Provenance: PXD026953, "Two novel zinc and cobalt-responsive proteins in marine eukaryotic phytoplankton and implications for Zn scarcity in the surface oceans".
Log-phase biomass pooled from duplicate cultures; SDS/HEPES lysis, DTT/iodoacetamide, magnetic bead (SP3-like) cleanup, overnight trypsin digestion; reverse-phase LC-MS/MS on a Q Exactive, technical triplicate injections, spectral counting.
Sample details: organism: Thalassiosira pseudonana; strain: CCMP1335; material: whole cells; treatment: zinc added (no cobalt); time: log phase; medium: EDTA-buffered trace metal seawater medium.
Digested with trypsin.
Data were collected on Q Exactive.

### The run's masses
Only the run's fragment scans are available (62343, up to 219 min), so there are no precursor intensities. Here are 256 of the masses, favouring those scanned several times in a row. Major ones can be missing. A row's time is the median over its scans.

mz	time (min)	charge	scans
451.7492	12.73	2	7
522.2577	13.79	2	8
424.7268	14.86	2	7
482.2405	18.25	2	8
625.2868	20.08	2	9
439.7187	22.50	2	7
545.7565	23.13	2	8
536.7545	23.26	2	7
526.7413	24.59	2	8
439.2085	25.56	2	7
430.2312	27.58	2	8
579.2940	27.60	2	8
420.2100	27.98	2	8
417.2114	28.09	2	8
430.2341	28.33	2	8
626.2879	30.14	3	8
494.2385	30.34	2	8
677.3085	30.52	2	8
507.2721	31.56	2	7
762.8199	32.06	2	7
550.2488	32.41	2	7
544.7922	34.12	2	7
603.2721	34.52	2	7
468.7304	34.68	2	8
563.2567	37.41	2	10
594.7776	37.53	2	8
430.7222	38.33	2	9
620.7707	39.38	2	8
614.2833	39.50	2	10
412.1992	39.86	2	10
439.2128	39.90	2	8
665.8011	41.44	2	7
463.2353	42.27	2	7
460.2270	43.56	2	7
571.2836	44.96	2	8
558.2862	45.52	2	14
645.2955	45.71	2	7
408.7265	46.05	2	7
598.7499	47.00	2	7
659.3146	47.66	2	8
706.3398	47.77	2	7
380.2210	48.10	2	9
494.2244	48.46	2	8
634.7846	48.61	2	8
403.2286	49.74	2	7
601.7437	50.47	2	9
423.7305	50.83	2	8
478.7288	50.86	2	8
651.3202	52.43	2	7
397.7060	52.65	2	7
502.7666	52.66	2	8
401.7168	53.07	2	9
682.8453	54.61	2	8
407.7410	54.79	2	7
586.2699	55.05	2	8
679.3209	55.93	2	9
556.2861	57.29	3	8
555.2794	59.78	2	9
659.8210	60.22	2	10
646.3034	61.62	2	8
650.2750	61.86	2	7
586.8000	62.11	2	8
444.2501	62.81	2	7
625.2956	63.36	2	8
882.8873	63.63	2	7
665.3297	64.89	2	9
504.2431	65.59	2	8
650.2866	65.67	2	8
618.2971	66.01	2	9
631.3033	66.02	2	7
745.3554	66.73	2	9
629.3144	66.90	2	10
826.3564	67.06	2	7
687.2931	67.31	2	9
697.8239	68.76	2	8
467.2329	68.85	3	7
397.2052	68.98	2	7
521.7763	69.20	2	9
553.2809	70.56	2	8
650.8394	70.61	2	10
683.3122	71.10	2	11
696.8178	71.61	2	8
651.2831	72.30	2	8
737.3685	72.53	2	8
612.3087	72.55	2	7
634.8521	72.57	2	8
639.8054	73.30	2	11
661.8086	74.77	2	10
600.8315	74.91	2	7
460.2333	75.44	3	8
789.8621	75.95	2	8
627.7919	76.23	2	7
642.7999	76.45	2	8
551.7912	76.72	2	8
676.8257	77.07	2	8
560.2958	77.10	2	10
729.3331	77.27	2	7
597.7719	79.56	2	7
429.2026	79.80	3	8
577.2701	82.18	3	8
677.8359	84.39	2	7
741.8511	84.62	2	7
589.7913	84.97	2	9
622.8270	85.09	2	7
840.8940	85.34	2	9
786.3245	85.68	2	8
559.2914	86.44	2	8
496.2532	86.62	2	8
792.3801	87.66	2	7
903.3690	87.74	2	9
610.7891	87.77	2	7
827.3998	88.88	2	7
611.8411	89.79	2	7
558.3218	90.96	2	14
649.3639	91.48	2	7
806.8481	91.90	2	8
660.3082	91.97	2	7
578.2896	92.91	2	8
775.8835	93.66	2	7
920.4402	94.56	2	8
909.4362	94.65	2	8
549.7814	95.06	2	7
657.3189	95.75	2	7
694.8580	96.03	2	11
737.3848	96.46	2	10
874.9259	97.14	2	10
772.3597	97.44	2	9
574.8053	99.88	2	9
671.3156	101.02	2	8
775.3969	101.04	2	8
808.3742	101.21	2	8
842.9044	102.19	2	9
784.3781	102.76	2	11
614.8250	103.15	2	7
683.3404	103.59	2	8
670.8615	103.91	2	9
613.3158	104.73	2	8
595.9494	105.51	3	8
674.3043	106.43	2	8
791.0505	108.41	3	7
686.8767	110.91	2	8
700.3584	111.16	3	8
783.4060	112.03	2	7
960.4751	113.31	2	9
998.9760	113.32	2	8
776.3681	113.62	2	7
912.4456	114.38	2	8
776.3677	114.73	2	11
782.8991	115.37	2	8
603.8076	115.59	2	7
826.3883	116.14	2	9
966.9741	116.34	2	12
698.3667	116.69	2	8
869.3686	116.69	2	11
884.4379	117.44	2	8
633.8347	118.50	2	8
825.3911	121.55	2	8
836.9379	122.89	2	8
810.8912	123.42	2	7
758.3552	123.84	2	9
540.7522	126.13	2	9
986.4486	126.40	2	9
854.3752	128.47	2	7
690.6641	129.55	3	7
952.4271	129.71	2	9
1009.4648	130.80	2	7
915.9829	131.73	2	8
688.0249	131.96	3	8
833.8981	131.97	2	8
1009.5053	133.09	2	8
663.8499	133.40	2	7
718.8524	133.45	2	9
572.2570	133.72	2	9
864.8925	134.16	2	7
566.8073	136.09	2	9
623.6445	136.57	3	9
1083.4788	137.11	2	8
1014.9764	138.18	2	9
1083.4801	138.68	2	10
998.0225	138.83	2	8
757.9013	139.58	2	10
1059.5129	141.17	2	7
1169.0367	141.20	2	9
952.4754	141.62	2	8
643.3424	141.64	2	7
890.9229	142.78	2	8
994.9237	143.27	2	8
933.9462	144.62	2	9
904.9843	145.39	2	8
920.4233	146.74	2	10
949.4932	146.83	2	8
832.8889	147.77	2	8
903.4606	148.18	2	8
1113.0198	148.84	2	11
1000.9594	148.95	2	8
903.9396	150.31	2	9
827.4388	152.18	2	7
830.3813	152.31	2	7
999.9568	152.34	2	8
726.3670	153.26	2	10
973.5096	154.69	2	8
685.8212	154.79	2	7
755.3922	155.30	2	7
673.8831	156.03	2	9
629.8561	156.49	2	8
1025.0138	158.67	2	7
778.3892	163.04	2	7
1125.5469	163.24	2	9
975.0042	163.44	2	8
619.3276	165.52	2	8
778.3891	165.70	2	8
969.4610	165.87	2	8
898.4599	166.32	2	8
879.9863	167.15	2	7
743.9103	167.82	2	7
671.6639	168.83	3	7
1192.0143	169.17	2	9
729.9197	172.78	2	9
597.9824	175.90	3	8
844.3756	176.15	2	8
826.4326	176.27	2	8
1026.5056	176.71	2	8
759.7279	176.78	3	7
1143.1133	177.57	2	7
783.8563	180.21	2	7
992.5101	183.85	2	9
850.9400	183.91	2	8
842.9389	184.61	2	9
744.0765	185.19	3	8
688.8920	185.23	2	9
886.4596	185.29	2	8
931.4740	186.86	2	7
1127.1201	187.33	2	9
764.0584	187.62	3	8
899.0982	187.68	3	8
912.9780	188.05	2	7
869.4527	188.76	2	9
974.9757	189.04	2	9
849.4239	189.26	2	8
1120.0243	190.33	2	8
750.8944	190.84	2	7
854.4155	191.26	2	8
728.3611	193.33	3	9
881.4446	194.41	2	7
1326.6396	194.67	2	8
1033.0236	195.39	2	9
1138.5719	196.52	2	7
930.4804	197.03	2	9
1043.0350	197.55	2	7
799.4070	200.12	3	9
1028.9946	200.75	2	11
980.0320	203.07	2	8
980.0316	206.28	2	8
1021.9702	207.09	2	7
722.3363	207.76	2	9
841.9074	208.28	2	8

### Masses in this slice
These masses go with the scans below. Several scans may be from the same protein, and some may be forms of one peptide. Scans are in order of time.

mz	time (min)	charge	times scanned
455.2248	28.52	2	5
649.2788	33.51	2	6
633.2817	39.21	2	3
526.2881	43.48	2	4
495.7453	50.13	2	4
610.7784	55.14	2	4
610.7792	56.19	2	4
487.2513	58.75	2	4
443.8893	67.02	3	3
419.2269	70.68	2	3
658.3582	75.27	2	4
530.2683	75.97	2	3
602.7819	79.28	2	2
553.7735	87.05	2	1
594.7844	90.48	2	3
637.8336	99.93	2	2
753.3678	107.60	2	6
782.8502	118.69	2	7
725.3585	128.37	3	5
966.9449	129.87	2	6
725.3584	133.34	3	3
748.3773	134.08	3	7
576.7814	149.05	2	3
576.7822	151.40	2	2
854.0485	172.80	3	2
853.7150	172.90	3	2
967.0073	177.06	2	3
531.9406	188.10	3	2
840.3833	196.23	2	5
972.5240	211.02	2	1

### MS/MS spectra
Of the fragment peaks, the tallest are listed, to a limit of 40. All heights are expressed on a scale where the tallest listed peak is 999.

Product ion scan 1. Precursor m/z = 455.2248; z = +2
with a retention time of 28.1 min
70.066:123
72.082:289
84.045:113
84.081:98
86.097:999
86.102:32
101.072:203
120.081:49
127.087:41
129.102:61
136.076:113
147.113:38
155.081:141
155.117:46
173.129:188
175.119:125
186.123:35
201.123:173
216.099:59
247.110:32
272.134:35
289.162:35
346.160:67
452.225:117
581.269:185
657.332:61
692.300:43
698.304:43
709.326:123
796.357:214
Sequence: LSQEYNR
Confidence in the match: 0.99
Assigned peaks:
84.045 Imm-E-H2O
86.097 Imm-L/I
101.072 Imm-Q
136.076 Imm-Y
173.129 a2
175.119 y1
201.123 b2
216.099 internal-SQ
272.134 y2-NH3
289.162 y2
346.160 y5-H2O 2+
452.225 y3
581.269 y4
692.300 y5-NH3
709.326 y5
796.357 y6

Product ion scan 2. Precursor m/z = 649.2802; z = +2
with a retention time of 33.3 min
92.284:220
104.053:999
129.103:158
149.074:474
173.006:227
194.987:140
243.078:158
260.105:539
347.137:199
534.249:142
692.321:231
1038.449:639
Sequence: MQSMQSASDNAK
Confidence in the match: 0.90
Assigned peaks:
104.053 Imm-M
129.103 y1-H2O
243.078 b2-NH3
260.105 b2
347.137 b3
534.249 y5
692.321 y7
1038.449 y10

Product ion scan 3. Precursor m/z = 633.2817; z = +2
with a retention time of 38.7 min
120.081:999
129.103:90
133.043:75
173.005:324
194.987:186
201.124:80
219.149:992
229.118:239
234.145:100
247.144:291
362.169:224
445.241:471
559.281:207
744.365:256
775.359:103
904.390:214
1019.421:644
Sequence: VFDC[Carbamidomethyl]GQNPNSK
Confidence in the match: 0.99
Assigned peaks:
120.081 Imm-F
129.103 y1-H2O
133.043 Imm-C(cam)
219.149 a2
234.145 y2
247.144 b2
362.169 b3
445.241 y4
559.281 y5
744.365 y7
904.390 y8
1019.421 y9

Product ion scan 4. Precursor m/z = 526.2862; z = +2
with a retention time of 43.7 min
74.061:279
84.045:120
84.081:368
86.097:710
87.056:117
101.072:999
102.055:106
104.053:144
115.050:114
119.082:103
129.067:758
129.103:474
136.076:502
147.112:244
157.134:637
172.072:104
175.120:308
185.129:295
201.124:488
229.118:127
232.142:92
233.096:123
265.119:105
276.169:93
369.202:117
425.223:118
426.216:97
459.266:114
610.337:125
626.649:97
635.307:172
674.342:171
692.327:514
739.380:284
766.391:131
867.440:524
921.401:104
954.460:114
Sequence: ALQELQHGR
Confidence in the match: 0.99
Assigned peaks:
84.045 Imm-E-H2O
86.097 Imm-L/I
101.072 Imm-Q
102.055 Imm-E
157.134 a2
175.120 y1
185.129 b2
232.142 y2
369.202 y3
425.223 y7-H2O 2+
610.337 y5
739.380 y6
867.440 y7

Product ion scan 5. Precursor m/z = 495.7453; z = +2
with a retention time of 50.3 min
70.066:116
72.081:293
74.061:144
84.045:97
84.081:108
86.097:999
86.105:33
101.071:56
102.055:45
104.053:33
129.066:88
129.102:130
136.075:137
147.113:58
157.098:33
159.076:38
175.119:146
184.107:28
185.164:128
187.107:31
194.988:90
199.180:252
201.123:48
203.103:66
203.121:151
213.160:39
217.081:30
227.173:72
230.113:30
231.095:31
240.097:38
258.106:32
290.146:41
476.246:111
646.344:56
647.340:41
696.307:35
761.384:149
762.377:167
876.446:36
Sequence: AGTDGISVDR
Confidence in the match: 0.99
Assigned peaks:
72.081 Imm-V
74.061 Imm-T
86.097 Imm-L/I
101.071 a2
129.066 b2
159.076 internal-GT
175.119 y1
187.107 internal-SV
201.123 internal-IS
217.081 internal-TD
230.113 b3
290.146 y2
476.246 y4
761.384 y7

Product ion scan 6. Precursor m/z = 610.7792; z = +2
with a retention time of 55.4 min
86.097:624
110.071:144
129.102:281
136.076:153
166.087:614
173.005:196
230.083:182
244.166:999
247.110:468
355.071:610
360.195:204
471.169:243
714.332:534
Sequence: VM[Oxidation]LM[Oxidation]PEEDPK
Confidence in the match: 0.90
Assigned peaks:
86.097 Imm-L/I
129.102 y1-H2O
244.166 y2
247.110 b2
360.195 b3
471.169 internal-PEED
714.332 y6

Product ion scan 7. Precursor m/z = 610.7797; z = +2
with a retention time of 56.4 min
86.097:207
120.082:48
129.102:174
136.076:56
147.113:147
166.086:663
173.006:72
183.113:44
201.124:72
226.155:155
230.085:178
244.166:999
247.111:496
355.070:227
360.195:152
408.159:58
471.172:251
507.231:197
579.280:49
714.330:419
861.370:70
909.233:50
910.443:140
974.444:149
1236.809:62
Same precursor as scan 6. The peaks in common include that scan's b2, b3, y2 and y6.
Sequence: VM[Oxidation]LM[Oxidation]PEEDPK
Confidence in the match: 0.99
Assigned peaks:
86.097 Imm-L/I
129.102 y1-H2O
147.113 y1
183.113 b2-CH4SO
226.155 y2-H2O
244.166 y2
247.111 b2
360.195 b3
408.159 internal-M[Oxidation]LM[Oxidation]
471.172 internal-PEED
507.231 b4
714.330 y6
861.370 y7
974.444 y8

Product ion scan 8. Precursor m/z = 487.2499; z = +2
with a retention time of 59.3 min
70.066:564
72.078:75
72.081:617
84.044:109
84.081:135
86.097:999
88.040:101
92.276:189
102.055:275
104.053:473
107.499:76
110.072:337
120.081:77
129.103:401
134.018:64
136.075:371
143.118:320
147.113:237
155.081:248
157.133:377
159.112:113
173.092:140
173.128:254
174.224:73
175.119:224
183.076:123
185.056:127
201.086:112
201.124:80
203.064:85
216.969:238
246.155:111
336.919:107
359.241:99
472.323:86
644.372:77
Sequence: EAEGDLIAR
Confidence in the match: 0.99
Assigned peaks:
84.044 Imm-E-H2O
86.097 Imm-L/I
88.040 Imm-D
102.055 a1
173.092 a2
175.119 y1
183.076 b2-H2O
201.086 b2
246.155 y2
359.241 y3
472.323 y4
644.372 y6

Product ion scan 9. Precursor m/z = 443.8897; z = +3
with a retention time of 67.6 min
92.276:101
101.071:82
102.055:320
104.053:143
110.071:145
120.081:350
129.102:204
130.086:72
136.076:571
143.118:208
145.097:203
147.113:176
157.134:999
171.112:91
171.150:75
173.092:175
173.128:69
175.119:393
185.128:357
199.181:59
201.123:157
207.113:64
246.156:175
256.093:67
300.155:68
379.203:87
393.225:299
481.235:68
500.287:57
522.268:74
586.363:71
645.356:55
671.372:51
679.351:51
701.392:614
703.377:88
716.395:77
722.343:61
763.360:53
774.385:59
Sequence: LAHGVSNEEFAR
Confidence in the match: 0.99
Assigned peaks:
102.055 Imm-E
110.071 Imm-H
120.081 Imm-F
157.134 a2
175.119 y1
185.128 b2
246.156 y2
379.203 b4
393.225 y3
522.268 y4
679.351 b7

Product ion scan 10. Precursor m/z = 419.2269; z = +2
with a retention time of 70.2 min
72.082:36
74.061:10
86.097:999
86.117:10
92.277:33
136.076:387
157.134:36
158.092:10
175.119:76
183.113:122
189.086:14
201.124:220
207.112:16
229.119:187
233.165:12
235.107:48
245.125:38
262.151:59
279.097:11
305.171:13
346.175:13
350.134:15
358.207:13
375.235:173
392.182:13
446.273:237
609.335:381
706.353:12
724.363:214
Sequence: LDYALSR
Confidence in the match: 0.40
Other possibilities: IDYALSR - 0.40; IDYAISR - 0.15
Mass alone cannot separate the I and L versions.
Assigned peaks (top candidate):
86.097 Imm-L/I
136.076 Imm-Y
158.092 y1-NH3
175.119 y1
201.124 a2
207.112 internal-YA-CO
229.119 b2
235.107 internal-YA
245.125 y2-NH3
262.151 y2
279.097 internal-DY
305.171 y5 2+
350.134 internal-DYA
358.207 y3-NH3
375.235 y3
392.182 b3
446.273 y4
609.335 y5
706.353 y6-H2O
724.363 y6

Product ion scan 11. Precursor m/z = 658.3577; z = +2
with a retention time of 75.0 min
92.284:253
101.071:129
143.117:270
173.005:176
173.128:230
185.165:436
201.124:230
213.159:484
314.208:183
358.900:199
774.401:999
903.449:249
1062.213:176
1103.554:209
Sequence: VLTVEPGEASSVK
Confidence in the match: 0.90
Assigned peaks:
173.128 internal-TV-CO
185.165 a2
201.124 internal-TV
213.159 b2
314.208 b3
774.401 y8
903.449 y9
1103.554 y11

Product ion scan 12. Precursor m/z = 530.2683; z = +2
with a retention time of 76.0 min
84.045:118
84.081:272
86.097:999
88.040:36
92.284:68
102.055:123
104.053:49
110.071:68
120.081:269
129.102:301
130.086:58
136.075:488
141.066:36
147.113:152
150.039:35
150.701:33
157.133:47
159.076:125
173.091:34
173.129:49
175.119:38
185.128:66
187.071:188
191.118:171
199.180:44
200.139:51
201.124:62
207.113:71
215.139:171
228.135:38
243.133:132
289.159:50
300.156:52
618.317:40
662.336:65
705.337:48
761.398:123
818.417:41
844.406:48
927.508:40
Sequence: unidentified

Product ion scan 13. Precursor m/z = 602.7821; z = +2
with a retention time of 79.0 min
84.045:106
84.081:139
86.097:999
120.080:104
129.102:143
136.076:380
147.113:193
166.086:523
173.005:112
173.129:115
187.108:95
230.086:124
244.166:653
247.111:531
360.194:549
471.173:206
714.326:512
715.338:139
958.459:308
Relative to scan 6, the neutral mass is about 15.99 Da lighter. Recurring here: that scan's b2, b3, y2 and y6.
Sequence: VM[Oxidation]LMPEEDPK
Confidence in the match: 0.99
Assigned peaks:
84.045 Imm-E-H2O
84.081 Imm-K-NH3
86.097 Imm-L/I
129.102 y1-H2O
147.113 y1
244.166 y2
247.111 b2
360.194 b3
471.173 internal-PEED
714.326 y6
958.459 y8

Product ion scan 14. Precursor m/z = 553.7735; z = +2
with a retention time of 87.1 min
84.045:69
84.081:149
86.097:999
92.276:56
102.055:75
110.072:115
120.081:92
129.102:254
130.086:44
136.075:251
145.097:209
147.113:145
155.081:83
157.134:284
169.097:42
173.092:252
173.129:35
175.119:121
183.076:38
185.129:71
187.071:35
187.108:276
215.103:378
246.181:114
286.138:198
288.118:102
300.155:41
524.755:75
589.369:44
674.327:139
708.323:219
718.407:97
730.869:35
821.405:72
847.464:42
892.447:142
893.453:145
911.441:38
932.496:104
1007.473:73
Sequence: VDALTMDDVK
Confidence in the match: 0.99
Assigned peaks:
84.081 Imm-K-NH3
86.097 Imm-L/I
129.102 y1-H2O
130.086 y1-NH3
147.113 y1
157.134 internal-AL-CO
185.129 internal-AL
187.071 internal-DA
187.108 a2
215.103 b2
246.181 y2
286.138 b3
300.155 internal-DAL
708.323 y6
821.405 y7
892.447 y8
893.453 y8 isotope
1007.473 y9

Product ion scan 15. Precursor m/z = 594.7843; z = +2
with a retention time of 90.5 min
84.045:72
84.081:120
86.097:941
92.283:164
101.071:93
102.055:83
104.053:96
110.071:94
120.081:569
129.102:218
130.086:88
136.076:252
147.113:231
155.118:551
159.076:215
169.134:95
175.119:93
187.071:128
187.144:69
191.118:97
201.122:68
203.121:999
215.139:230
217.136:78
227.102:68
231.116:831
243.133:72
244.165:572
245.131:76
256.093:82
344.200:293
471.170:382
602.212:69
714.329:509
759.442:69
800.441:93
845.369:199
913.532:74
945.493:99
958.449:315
Against scan 13, this peptide measures about 16.00 Da lighter. The peaks in common include scan 13's y1, y2, y6 and y8. Moved by the same mass: scan 13's b2 to 231.116, b3 to 344.200.
Sequence: VMLMPEEDPK
Confidence in the match: 0.99
Assigned peaks:
84.045 Imm-E-H2O
84.081 Imm-K-NH3
86.097 Imm-L/I
102.055 Imm-E
104.053 Imm-M
129.102 y1-H2O
130.086 y1-NH3
147.113 y1
203.121 a2
217.136 internal-ML-CO
227.102 internal-PE
231.116 b2
244.165 y2
245.131 internal-ML
344.200 b3
471.170 internal-PEED
714.329 y6
845.369 y7
958.449 y8

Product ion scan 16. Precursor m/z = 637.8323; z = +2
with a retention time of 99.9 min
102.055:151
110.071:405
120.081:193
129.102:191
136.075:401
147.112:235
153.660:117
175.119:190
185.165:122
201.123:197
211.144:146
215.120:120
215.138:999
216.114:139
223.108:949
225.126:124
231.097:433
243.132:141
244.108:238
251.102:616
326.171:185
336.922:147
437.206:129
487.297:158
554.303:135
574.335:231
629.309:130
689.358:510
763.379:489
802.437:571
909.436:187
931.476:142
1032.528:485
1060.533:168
Sequence: ELTELDSAIQR
Confidence in the match: 0.99
Assigned peaks:
102.055 a1
175.119 y1
215.138 a2
225.126 b2-H2O
231.097 internal-TE
243.132 b2
326.171 b3-H2O
487.297 y4
574.335 y5
629.309 p-NH3 2+
689.358 y6
802.437 y7
931.476 y8
1032.528 y9

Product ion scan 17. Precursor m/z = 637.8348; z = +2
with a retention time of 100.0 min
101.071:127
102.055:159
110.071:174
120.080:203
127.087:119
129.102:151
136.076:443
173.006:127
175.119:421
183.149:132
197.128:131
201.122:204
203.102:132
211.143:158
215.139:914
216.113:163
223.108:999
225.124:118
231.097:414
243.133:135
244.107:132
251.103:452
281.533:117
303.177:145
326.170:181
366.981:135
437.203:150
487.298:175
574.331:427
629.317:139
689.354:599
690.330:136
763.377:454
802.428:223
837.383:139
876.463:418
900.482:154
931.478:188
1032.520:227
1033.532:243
Same precursor as scan 16 and at about the same time. The peaks in common include that scan's b2, y1, y4, y5, y6, y7, y8 and y9.
Sequence: ELTELDSAIQR
Confidence in the match: 0.99
Assigned peaks:
101.071 Imm-Q
102.055 a1
175.119 y1
215.139 a2
225.124 b2-H2O
243.133 b2
303.177 y2
326.170 b3-H2O
487.298 y4
574.331 y5
629.317 p-NH3 2+
689.354 y6
802.428 y7
931.478 y8
1032.520 y9
1033.532 y9 isotope

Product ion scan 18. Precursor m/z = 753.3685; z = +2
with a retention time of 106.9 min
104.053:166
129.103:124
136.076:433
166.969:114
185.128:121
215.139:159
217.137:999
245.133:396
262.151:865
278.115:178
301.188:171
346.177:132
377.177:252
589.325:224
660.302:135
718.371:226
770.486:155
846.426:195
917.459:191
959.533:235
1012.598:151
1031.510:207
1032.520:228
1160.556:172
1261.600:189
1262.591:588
Sequence: MLTENAQELVDSR
Confidence in the match: 0.99
Assigned peaks:
104.053 Imm-M
215.139 internal-LT
217.137 a2
245.133 b2
262.151 y2
346.177 b3
377.177 y3
589.325 y5
660.302 b6
718.371 y6
846.426 y7
917.459 y8
1031.510 y9
1032.520 y9 isotope
1160.556 y10
1261.600 y11

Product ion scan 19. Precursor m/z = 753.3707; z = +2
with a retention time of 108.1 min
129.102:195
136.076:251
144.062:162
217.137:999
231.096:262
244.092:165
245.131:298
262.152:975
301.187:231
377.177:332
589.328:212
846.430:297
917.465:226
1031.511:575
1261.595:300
The same precursor as scan 18. Recurring here: scan 18's b2, y2, y3, y5, y7, y8, y9 and y11.
Sequence: MLTENAQELVDSR
Confidence in the match: 0.90
Assigned peaks:
217.137 a2
231.096 internal-TE
244.092 internal-EN
245.131 b2
262.152 y2
377.177 y3
589.328 y5
846.430 y7
917.465 y8
1031.511 y9
1261.595 y11

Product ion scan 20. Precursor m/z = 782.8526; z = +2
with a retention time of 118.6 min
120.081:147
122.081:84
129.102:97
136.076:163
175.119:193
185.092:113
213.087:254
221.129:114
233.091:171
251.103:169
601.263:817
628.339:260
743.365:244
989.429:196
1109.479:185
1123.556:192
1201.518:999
Sequence: YSLPDMDDAPAVDR
Confidence in the match: 0.90
Assigned peaks:
136.076 Imm-Y
175.119 y1
185.092 internal-PD-CO
213.087 internal-PD
233.091 b2-H2O
251.103 b2
601.263 y11 2+
628.339 y6
743.365 y7
989.429 y9
1201.518 y11

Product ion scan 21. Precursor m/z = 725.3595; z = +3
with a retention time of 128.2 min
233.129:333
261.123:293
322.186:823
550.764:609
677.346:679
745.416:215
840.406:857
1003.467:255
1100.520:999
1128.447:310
Sequence: LKQDFLEAEPYYSQDTVK
Confidence in the match: 0.90
Assigned peaks:
233.129 internal-PY-CO
261.123 internal-PY
550.764 y9 2+
677.346 y6
745.416 b6
840.406 y7
1003.467 y8
1100.520 y9

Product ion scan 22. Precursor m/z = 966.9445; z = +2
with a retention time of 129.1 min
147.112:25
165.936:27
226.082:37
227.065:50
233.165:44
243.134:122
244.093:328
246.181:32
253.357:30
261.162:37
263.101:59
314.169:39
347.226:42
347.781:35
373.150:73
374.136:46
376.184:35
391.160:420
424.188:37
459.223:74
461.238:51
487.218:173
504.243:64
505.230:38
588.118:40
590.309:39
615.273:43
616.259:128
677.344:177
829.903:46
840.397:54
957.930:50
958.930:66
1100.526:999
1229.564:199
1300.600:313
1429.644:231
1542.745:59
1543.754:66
Against scan 21, this peptide measures about 241.18 Da lighter. The peaks in common include scan 21's y6, y7 and y9. Shifted by that mass: scan 21's b6 to 504.243 (b4 here).
Sequence: QDFLEAEPYYSQDTVK
Confidence in the match: 0.99
Assigned peaks:
147.112 y1
226.082 b2-H2O
227.065 b2-NH3
243.134 internal-LE
244.093 b2
246.181 y2
263.101 internal-DF
314.169 internal-LEA
347.226 y3
373.150 b3-H2O
374.136 b3-NH3
376.184 internal-DFL
391.160 b3
424.188 internal-PYY
461.238 internal-FLEA
487.218 b4-NH3
504.243 b4
505.230 internal-DFLE
590.309 y5
615.273 b5-H2O
616.259 b5-NH3
677.344 y6
840.397 y7
957.930 p-H2O 2+
1100.526 y9
1229.564 y10
1300.600 y11
1429.644 y12
1542.745 y13
1543.754 y13 isotope

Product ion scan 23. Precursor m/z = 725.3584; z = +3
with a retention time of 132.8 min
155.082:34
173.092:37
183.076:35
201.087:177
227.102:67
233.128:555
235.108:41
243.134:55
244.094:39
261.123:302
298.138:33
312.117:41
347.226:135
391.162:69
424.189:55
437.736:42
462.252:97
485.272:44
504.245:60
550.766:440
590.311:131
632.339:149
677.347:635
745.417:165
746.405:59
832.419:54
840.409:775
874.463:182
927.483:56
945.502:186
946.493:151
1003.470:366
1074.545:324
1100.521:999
Same precursor as scan 21, but 5 min later. Recurring here: that scan's b6, y6, y7, y8, y9 and y9 2+.
Sequence: LKQDFLEAEPYYSQDTVK
Confidence in the match: 0.99
Assigned peaks:
173.092 internal-EA-CO
183.076 internal-EA-H2O
201.087 internal-EA
227.102 internal-EP
233.128 internal-PY-CO
243.134 internal-LE
244.094 internal-QD
261.123 internal-PY
298.138 internal-AEP
347.226 y3
391.162 internal-QDF
424.189 internal-PYY
437.736 b7 2+
462.252 y4
485.272 b4
504.245 internal-QDFL
550.766 y9 2+
590.311 y5
632.339 b5
677.347 y6
745.417 b6
840.409 y7
874.463 b7
927.483 b8-H2O
945.502 b8
1003.470 y8
1074.545 b9
1100.521 y9

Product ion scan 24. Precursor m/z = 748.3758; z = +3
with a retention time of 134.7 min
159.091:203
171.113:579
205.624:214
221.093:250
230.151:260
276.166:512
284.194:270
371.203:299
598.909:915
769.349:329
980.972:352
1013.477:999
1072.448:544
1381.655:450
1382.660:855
Sequence: GLLGYETKPLVSTDYTNDTR
Confidence in the match: 0.90
Assigned peaks:
171.113 b2
276.166 y2
284.194 b3
769.349 y6
1072.448 y9
1381.655 y12

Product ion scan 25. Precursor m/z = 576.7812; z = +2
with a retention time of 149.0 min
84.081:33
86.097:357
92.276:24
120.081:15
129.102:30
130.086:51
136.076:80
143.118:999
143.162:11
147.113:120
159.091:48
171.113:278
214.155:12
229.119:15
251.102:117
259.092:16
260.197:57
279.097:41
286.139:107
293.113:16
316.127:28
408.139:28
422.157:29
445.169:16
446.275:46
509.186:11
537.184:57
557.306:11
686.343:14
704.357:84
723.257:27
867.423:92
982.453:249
Sequence: GLDYEEWIK
Confidence in the match: 0.99
Assigned peaks:
84.081 Imm-K-NH3
86.097 Imm-L/I
129.102 y1-H2O
130.086 y1-NH3
136.076 Imm-Y
143.118 a2
147.113 y1
159.091 Imm-W
171.113 b2
229.119 internal-LD
251.102 internal-DY-CO
259.092 internal-EE
260.197 y2
279.097 internal-DY
286.139 b3
293.113 internal-YE
316.127 internal-EW
408.139 internal-DYE
422.157 internal-YEE
445.169 internal-EEW
446.275 y3
537.184 internal-DYEE
557.306 y4-H2O
686.343 y5-H2O
704.357 y5
867.423 y6
982.453 y7

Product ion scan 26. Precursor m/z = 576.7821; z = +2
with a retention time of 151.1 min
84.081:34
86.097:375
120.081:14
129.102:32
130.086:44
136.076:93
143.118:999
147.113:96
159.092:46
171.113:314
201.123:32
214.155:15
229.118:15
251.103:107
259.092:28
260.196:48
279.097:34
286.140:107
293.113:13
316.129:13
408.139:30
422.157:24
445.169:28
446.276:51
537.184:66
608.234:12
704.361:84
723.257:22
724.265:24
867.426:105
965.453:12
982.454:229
The same precursor as scan 25, but 2 min later. Recurring here: that scan's b2, b3, y1, y2, y3, y5, y6 and y7.
Sequence: GLDYEEWIK
Confidence in the match: 0.99
Assigned peaks:
84.081 Imm-K-NH3
86.097 Imm-L/I
129.102 y1-H2O
130.086 y1-NH3
136.076 Imm-Y
143.118 a2
147.113 y1
159.092 Imm-W
171.113 b2
201.123 internal-LD-CO
229.118 internal-LD
251.103 internal-DY-CO
259.092 internal-EE
260.196 y2
279.097 internal-DY
286.140 b3
293.113 internal-YE
316.129 internal-EW
408.139 internal-DYE
422.157 internal-YEE
445.169 internal-EEW
446.276 y3
537.184 internal-DYEE
608.234 internal-YEEW
704.361 y5
867.426 y6
982.454 y7

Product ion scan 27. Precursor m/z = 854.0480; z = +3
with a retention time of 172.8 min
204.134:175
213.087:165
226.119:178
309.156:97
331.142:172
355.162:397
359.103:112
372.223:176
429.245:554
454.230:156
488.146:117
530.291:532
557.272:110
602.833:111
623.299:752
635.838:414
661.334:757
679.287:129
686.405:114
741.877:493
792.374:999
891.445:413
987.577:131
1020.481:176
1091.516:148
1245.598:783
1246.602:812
Sequence: GIC[Carbamidomethyl]SNFLC[Carbamidomethyl]DTEP[Oxidation]GAEVMMTGPAGK via the M+2 peak
Confidence in the match: 0.90
Assigned peaks:
204.134 y2
226.119 internal-GPA
331.142 b3
372.223 y4
429.245 y5
530.291 y6
661.334 y7
679.287 b6
792.374 b7
891.445 y9
1020.481 y10
1091.516 y11

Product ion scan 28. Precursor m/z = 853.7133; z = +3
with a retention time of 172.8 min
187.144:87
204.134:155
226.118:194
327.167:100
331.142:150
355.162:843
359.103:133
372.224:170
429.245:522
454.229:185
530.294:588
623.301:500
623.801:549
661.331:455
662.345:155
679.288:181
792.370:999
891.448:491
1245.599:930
Sequence: GIC[Carbamidomethyl]SNFLC[Carbamidomethyl]DTEP[Oxidation]GAEVMMTGPAGK via the M+1 peak
Confidence in the match: 0.90
Assigned peaks:
204.134 y2
226.118 internal-GPA
327.167 internal-TGPA
331.142 b3
372.224 y4
429.245 y5
530.294 y6
661.331 y7
679.288 b6
792.370 b7
891.448 y9

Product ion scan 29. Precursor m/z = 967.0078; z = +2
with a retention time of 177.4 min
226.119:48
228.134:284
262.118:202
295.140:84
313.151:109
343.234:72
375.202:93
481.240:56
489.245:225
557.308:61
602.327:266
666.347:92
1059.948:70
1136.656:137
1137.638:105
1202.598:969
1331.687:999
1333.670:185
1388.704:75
Sequence: LNFNLPQETLYDAAPVK
Confidence in the match: 0.90
Assigned peaks:
226.119 internal-PQ
228.134 b2
262.118 internal-NF
343.234 y3
375.202 b3
489.245 b4
602.327 b5
666.347 y12 2+
1331.687 y12
1333.670 b11

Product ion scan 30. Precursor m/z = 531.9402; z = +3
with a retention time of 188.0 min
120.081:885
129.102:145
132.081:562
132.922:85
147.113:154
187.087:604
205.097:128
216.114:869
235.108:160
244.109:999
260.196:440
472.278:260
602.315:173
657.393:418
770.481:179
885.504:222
Sequence: GWFGNFDIGKPDLK
Confidence in the match: 0.99
Assigned peaks:
120.081 Imm-F
129.102 y1-H2O
147.113 y1
205.097 internal-FG
216.114 a2
244.109 b2
260.196 y2
472.278 y4
602.315 y11 2+
657.393 y6
770.481 y7
885.504 y8

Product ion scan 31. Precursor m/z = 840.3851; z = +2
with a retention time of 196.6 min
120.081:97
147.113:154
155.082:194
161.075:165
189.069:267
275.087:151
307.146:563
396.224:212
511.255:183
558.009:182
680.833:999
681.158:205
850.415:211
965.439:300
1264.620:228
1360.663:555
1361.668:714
Sequence: GMMPGIQDMLAEVC[Carbamidomethyl]K
Confidence in the match: 0.90
Assigned peaks:
147.113 y1
155.082 internal-PG
161.075 a2
189.069 b2
307.146 y2
396.224 internal-PGIQ
511.255 internal-PGIQD
680.833 y12 2+
850.415 y7
965.439 y8
1360.663 y12
1361.668 y12 isotope

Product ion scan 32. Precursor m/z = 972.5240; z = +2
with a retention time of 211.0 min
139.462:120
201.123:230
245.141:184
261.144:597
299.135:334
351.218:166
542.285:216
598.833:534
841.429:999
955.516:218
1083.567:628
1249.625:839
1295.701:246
Sequence: QAAVTQEILEIVSGATALE via the M+1 peak
Confidence in the match: 0.60
Other possibilities: something else - 0.40
Assigned peaks:
201.123 internal-VT
261.144 y2
841.429 b8
1083.567 b10
1295.701 b12

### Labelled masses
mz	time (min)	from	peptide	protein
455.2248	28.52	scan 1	LSQEYNR	ATP synthase gamma chain, chloroplastic (B8C0W4)
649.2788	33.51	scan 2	MQSMQSASDNAK	ATP synthase gamma chain, chloroplastic (B8C0W4)
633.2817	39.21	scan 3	VFDC[Carbamidomethyl]GQNPNSK	ATP synthase gamma chain, chloroplastic (B8C0W4)
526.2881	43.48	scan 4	ALQELQHGR	Lhcf7
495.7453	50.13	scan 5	AGTDGISVDR	Uncharacterized protein (B8BR65)
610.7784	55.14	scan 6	VM[Oxidation]LM[Oxidation]PEEDPK	ferredoxin--NADP(+) reductase (B8CGL9)
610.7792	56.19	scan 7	VM[Oxidation]LM[Oxidation]PEEDPK	ferredoxin--NADP(+) reductase (B8CGL9)
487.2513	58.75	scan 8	EAEGDLIAR	Fe2OG dioxygenase domain-containing protein (B8CEK4)
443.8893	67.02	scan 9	LAHGVSNEEFAR	Uncharacterized protein (B8C8S2)
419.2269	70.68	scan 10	LDYALSR (I or L uncertain)	ferredoxin--NADP(+) reductase (B8CGL9)
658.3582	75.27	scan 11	VLTVEPGEASSVK	Uncharacterized protein (B8BR65)
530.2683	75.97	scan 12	unknown	-
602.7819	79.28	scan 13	VM[Oxidation]LMPEEDPK	ferredoxin--NADP(+) reductase (B8CGL9)
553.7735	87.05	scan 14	VDALTMDDVK	Uncharacterized protein (B8C8S2)
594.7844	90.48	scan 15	VMLMPEEDPK	ferredoxin--NADP(+) reductase (B8CGL9)
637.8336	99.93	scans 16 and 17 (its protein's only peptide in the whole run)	ELTELDSAIQR	chitin synthase (B8BZ32) (rests on one peptide)
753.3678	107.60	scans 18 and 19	MLTENAQELVDSR	V-type proton ATPase subunit a (B8C2N9)
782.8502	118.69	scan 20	YSLPDMDDAPAVDR	V-type proton ATPase subunit a (B8C2N9)
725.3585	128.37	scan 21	LKQDFLEAEPYYSQDTVK	ferredoxin--NADP(+) reductase (B8CGL9)
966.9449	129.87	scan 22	QDFLEAEPYYSQDTVK	ferredoxin--NADP(+) reductase (B8CGL9)
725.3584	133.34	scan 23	LKQDFLEAEPYYSQDTVK	ferredoxin--NADP(+) reductase (B8CGL9)
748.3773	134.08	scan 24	GLLGYETKPLVSTDYTNDTR	GAPD2
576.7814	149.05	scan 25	GLDYEEWIK	ferredoxin--NADP(+) reductase (B8CGL9)
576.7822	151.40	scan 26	GLDYEEWIK	ferredoxin--NADP(+) reductase (B8CGL9)
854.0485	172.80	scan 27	GIC[Carbamidomethyl]SNFLC[Carbamidomethyl]DTEP[Oxidation]GAEVMMTGPAGK via the M+2 peak	ferredoxin--NADP(+) reductase (B8CGL9)
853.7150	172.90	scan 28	GIC[Carbamidomethyl]SNFLC[Carbamidomethyl]DTEP[Oxidation]GAEVMMTGPAGK via the M+1 peak	ferredoxin--NADP(+) reductase (B8CGL9)
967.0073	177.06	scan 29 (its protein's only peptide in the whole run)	LNFNLPQETLYDAAPVK	F-type H-ATPase delta subunit (B5YP89) (rests on one peptide)
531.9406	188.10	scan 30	GWFGNFDIGKPDLK	Lhcf7
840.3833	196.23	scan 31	GMMPGIQDMLAEVC[Carbamidomethyl]K	ferredoxin--NADP(+) reductase (B8CGL9)
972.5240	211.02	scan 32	QAAVTQEILEIVSGATALE via the M+1 peak (uncertain)	ATP synthase gamma chain, chloroplastic (B8C0W4), if the peptide is right

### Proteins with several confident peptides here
- Scans 1, 2 and 3: 3 peptides of ATP synthase gamma chain, chloroplastic (THAPSDRAFT_40156, B8C0W4, Thalassiosira pseudonana). These scans cover residues 190-200, 323-334 and 340-346 of its 367 residues. Scan 32 may belong here too.
- Scans 4 and 30: 2 peptides of Fucoxanthin chlorophyll a/c light-harvesting protein, major type (Lhcf7, B8BX93, Thalassiosira pseudonana). These scans cover residues 129-142 and 149-157 of its 194 residues.
- Scans 5 and 11: 2 peptides of Uncharacterized protein (THAPSDRAFT_20866, B8BR65, Thalassiosira pseudonana). These scans cover residues 106-115 and 196-208 of its 288 residues.
- Scans 6, 7, 10, 13, 15, 21, 22, 23, 25, 26, 27, 28 and 31: 7 peptides of ferredoxin--NADP(+) reductase (THAPSDRAFT_25892, B8CGL9, Thalassiosira pseudonana). These scans cover residues 30-47, 154-187, 255-261, 301-315 and 318-326 of its 339 residues.
- Scans 9 and 14: 2 peptides of Uncharacterized protein (THAPSDRAFT_36107, B8C8S2, Thalassiosira pseudonana). These scans cover residues 7-18 and 61-70 of its 108 residues.
- Scans 18, 19 and 20: 2 peptides of V-type proton ATPase subunit a (THAPSDRAFT_40728, B8C2N9, Thalassiosira pseudonana). These scans cover residues 260-286 of its 813 residues.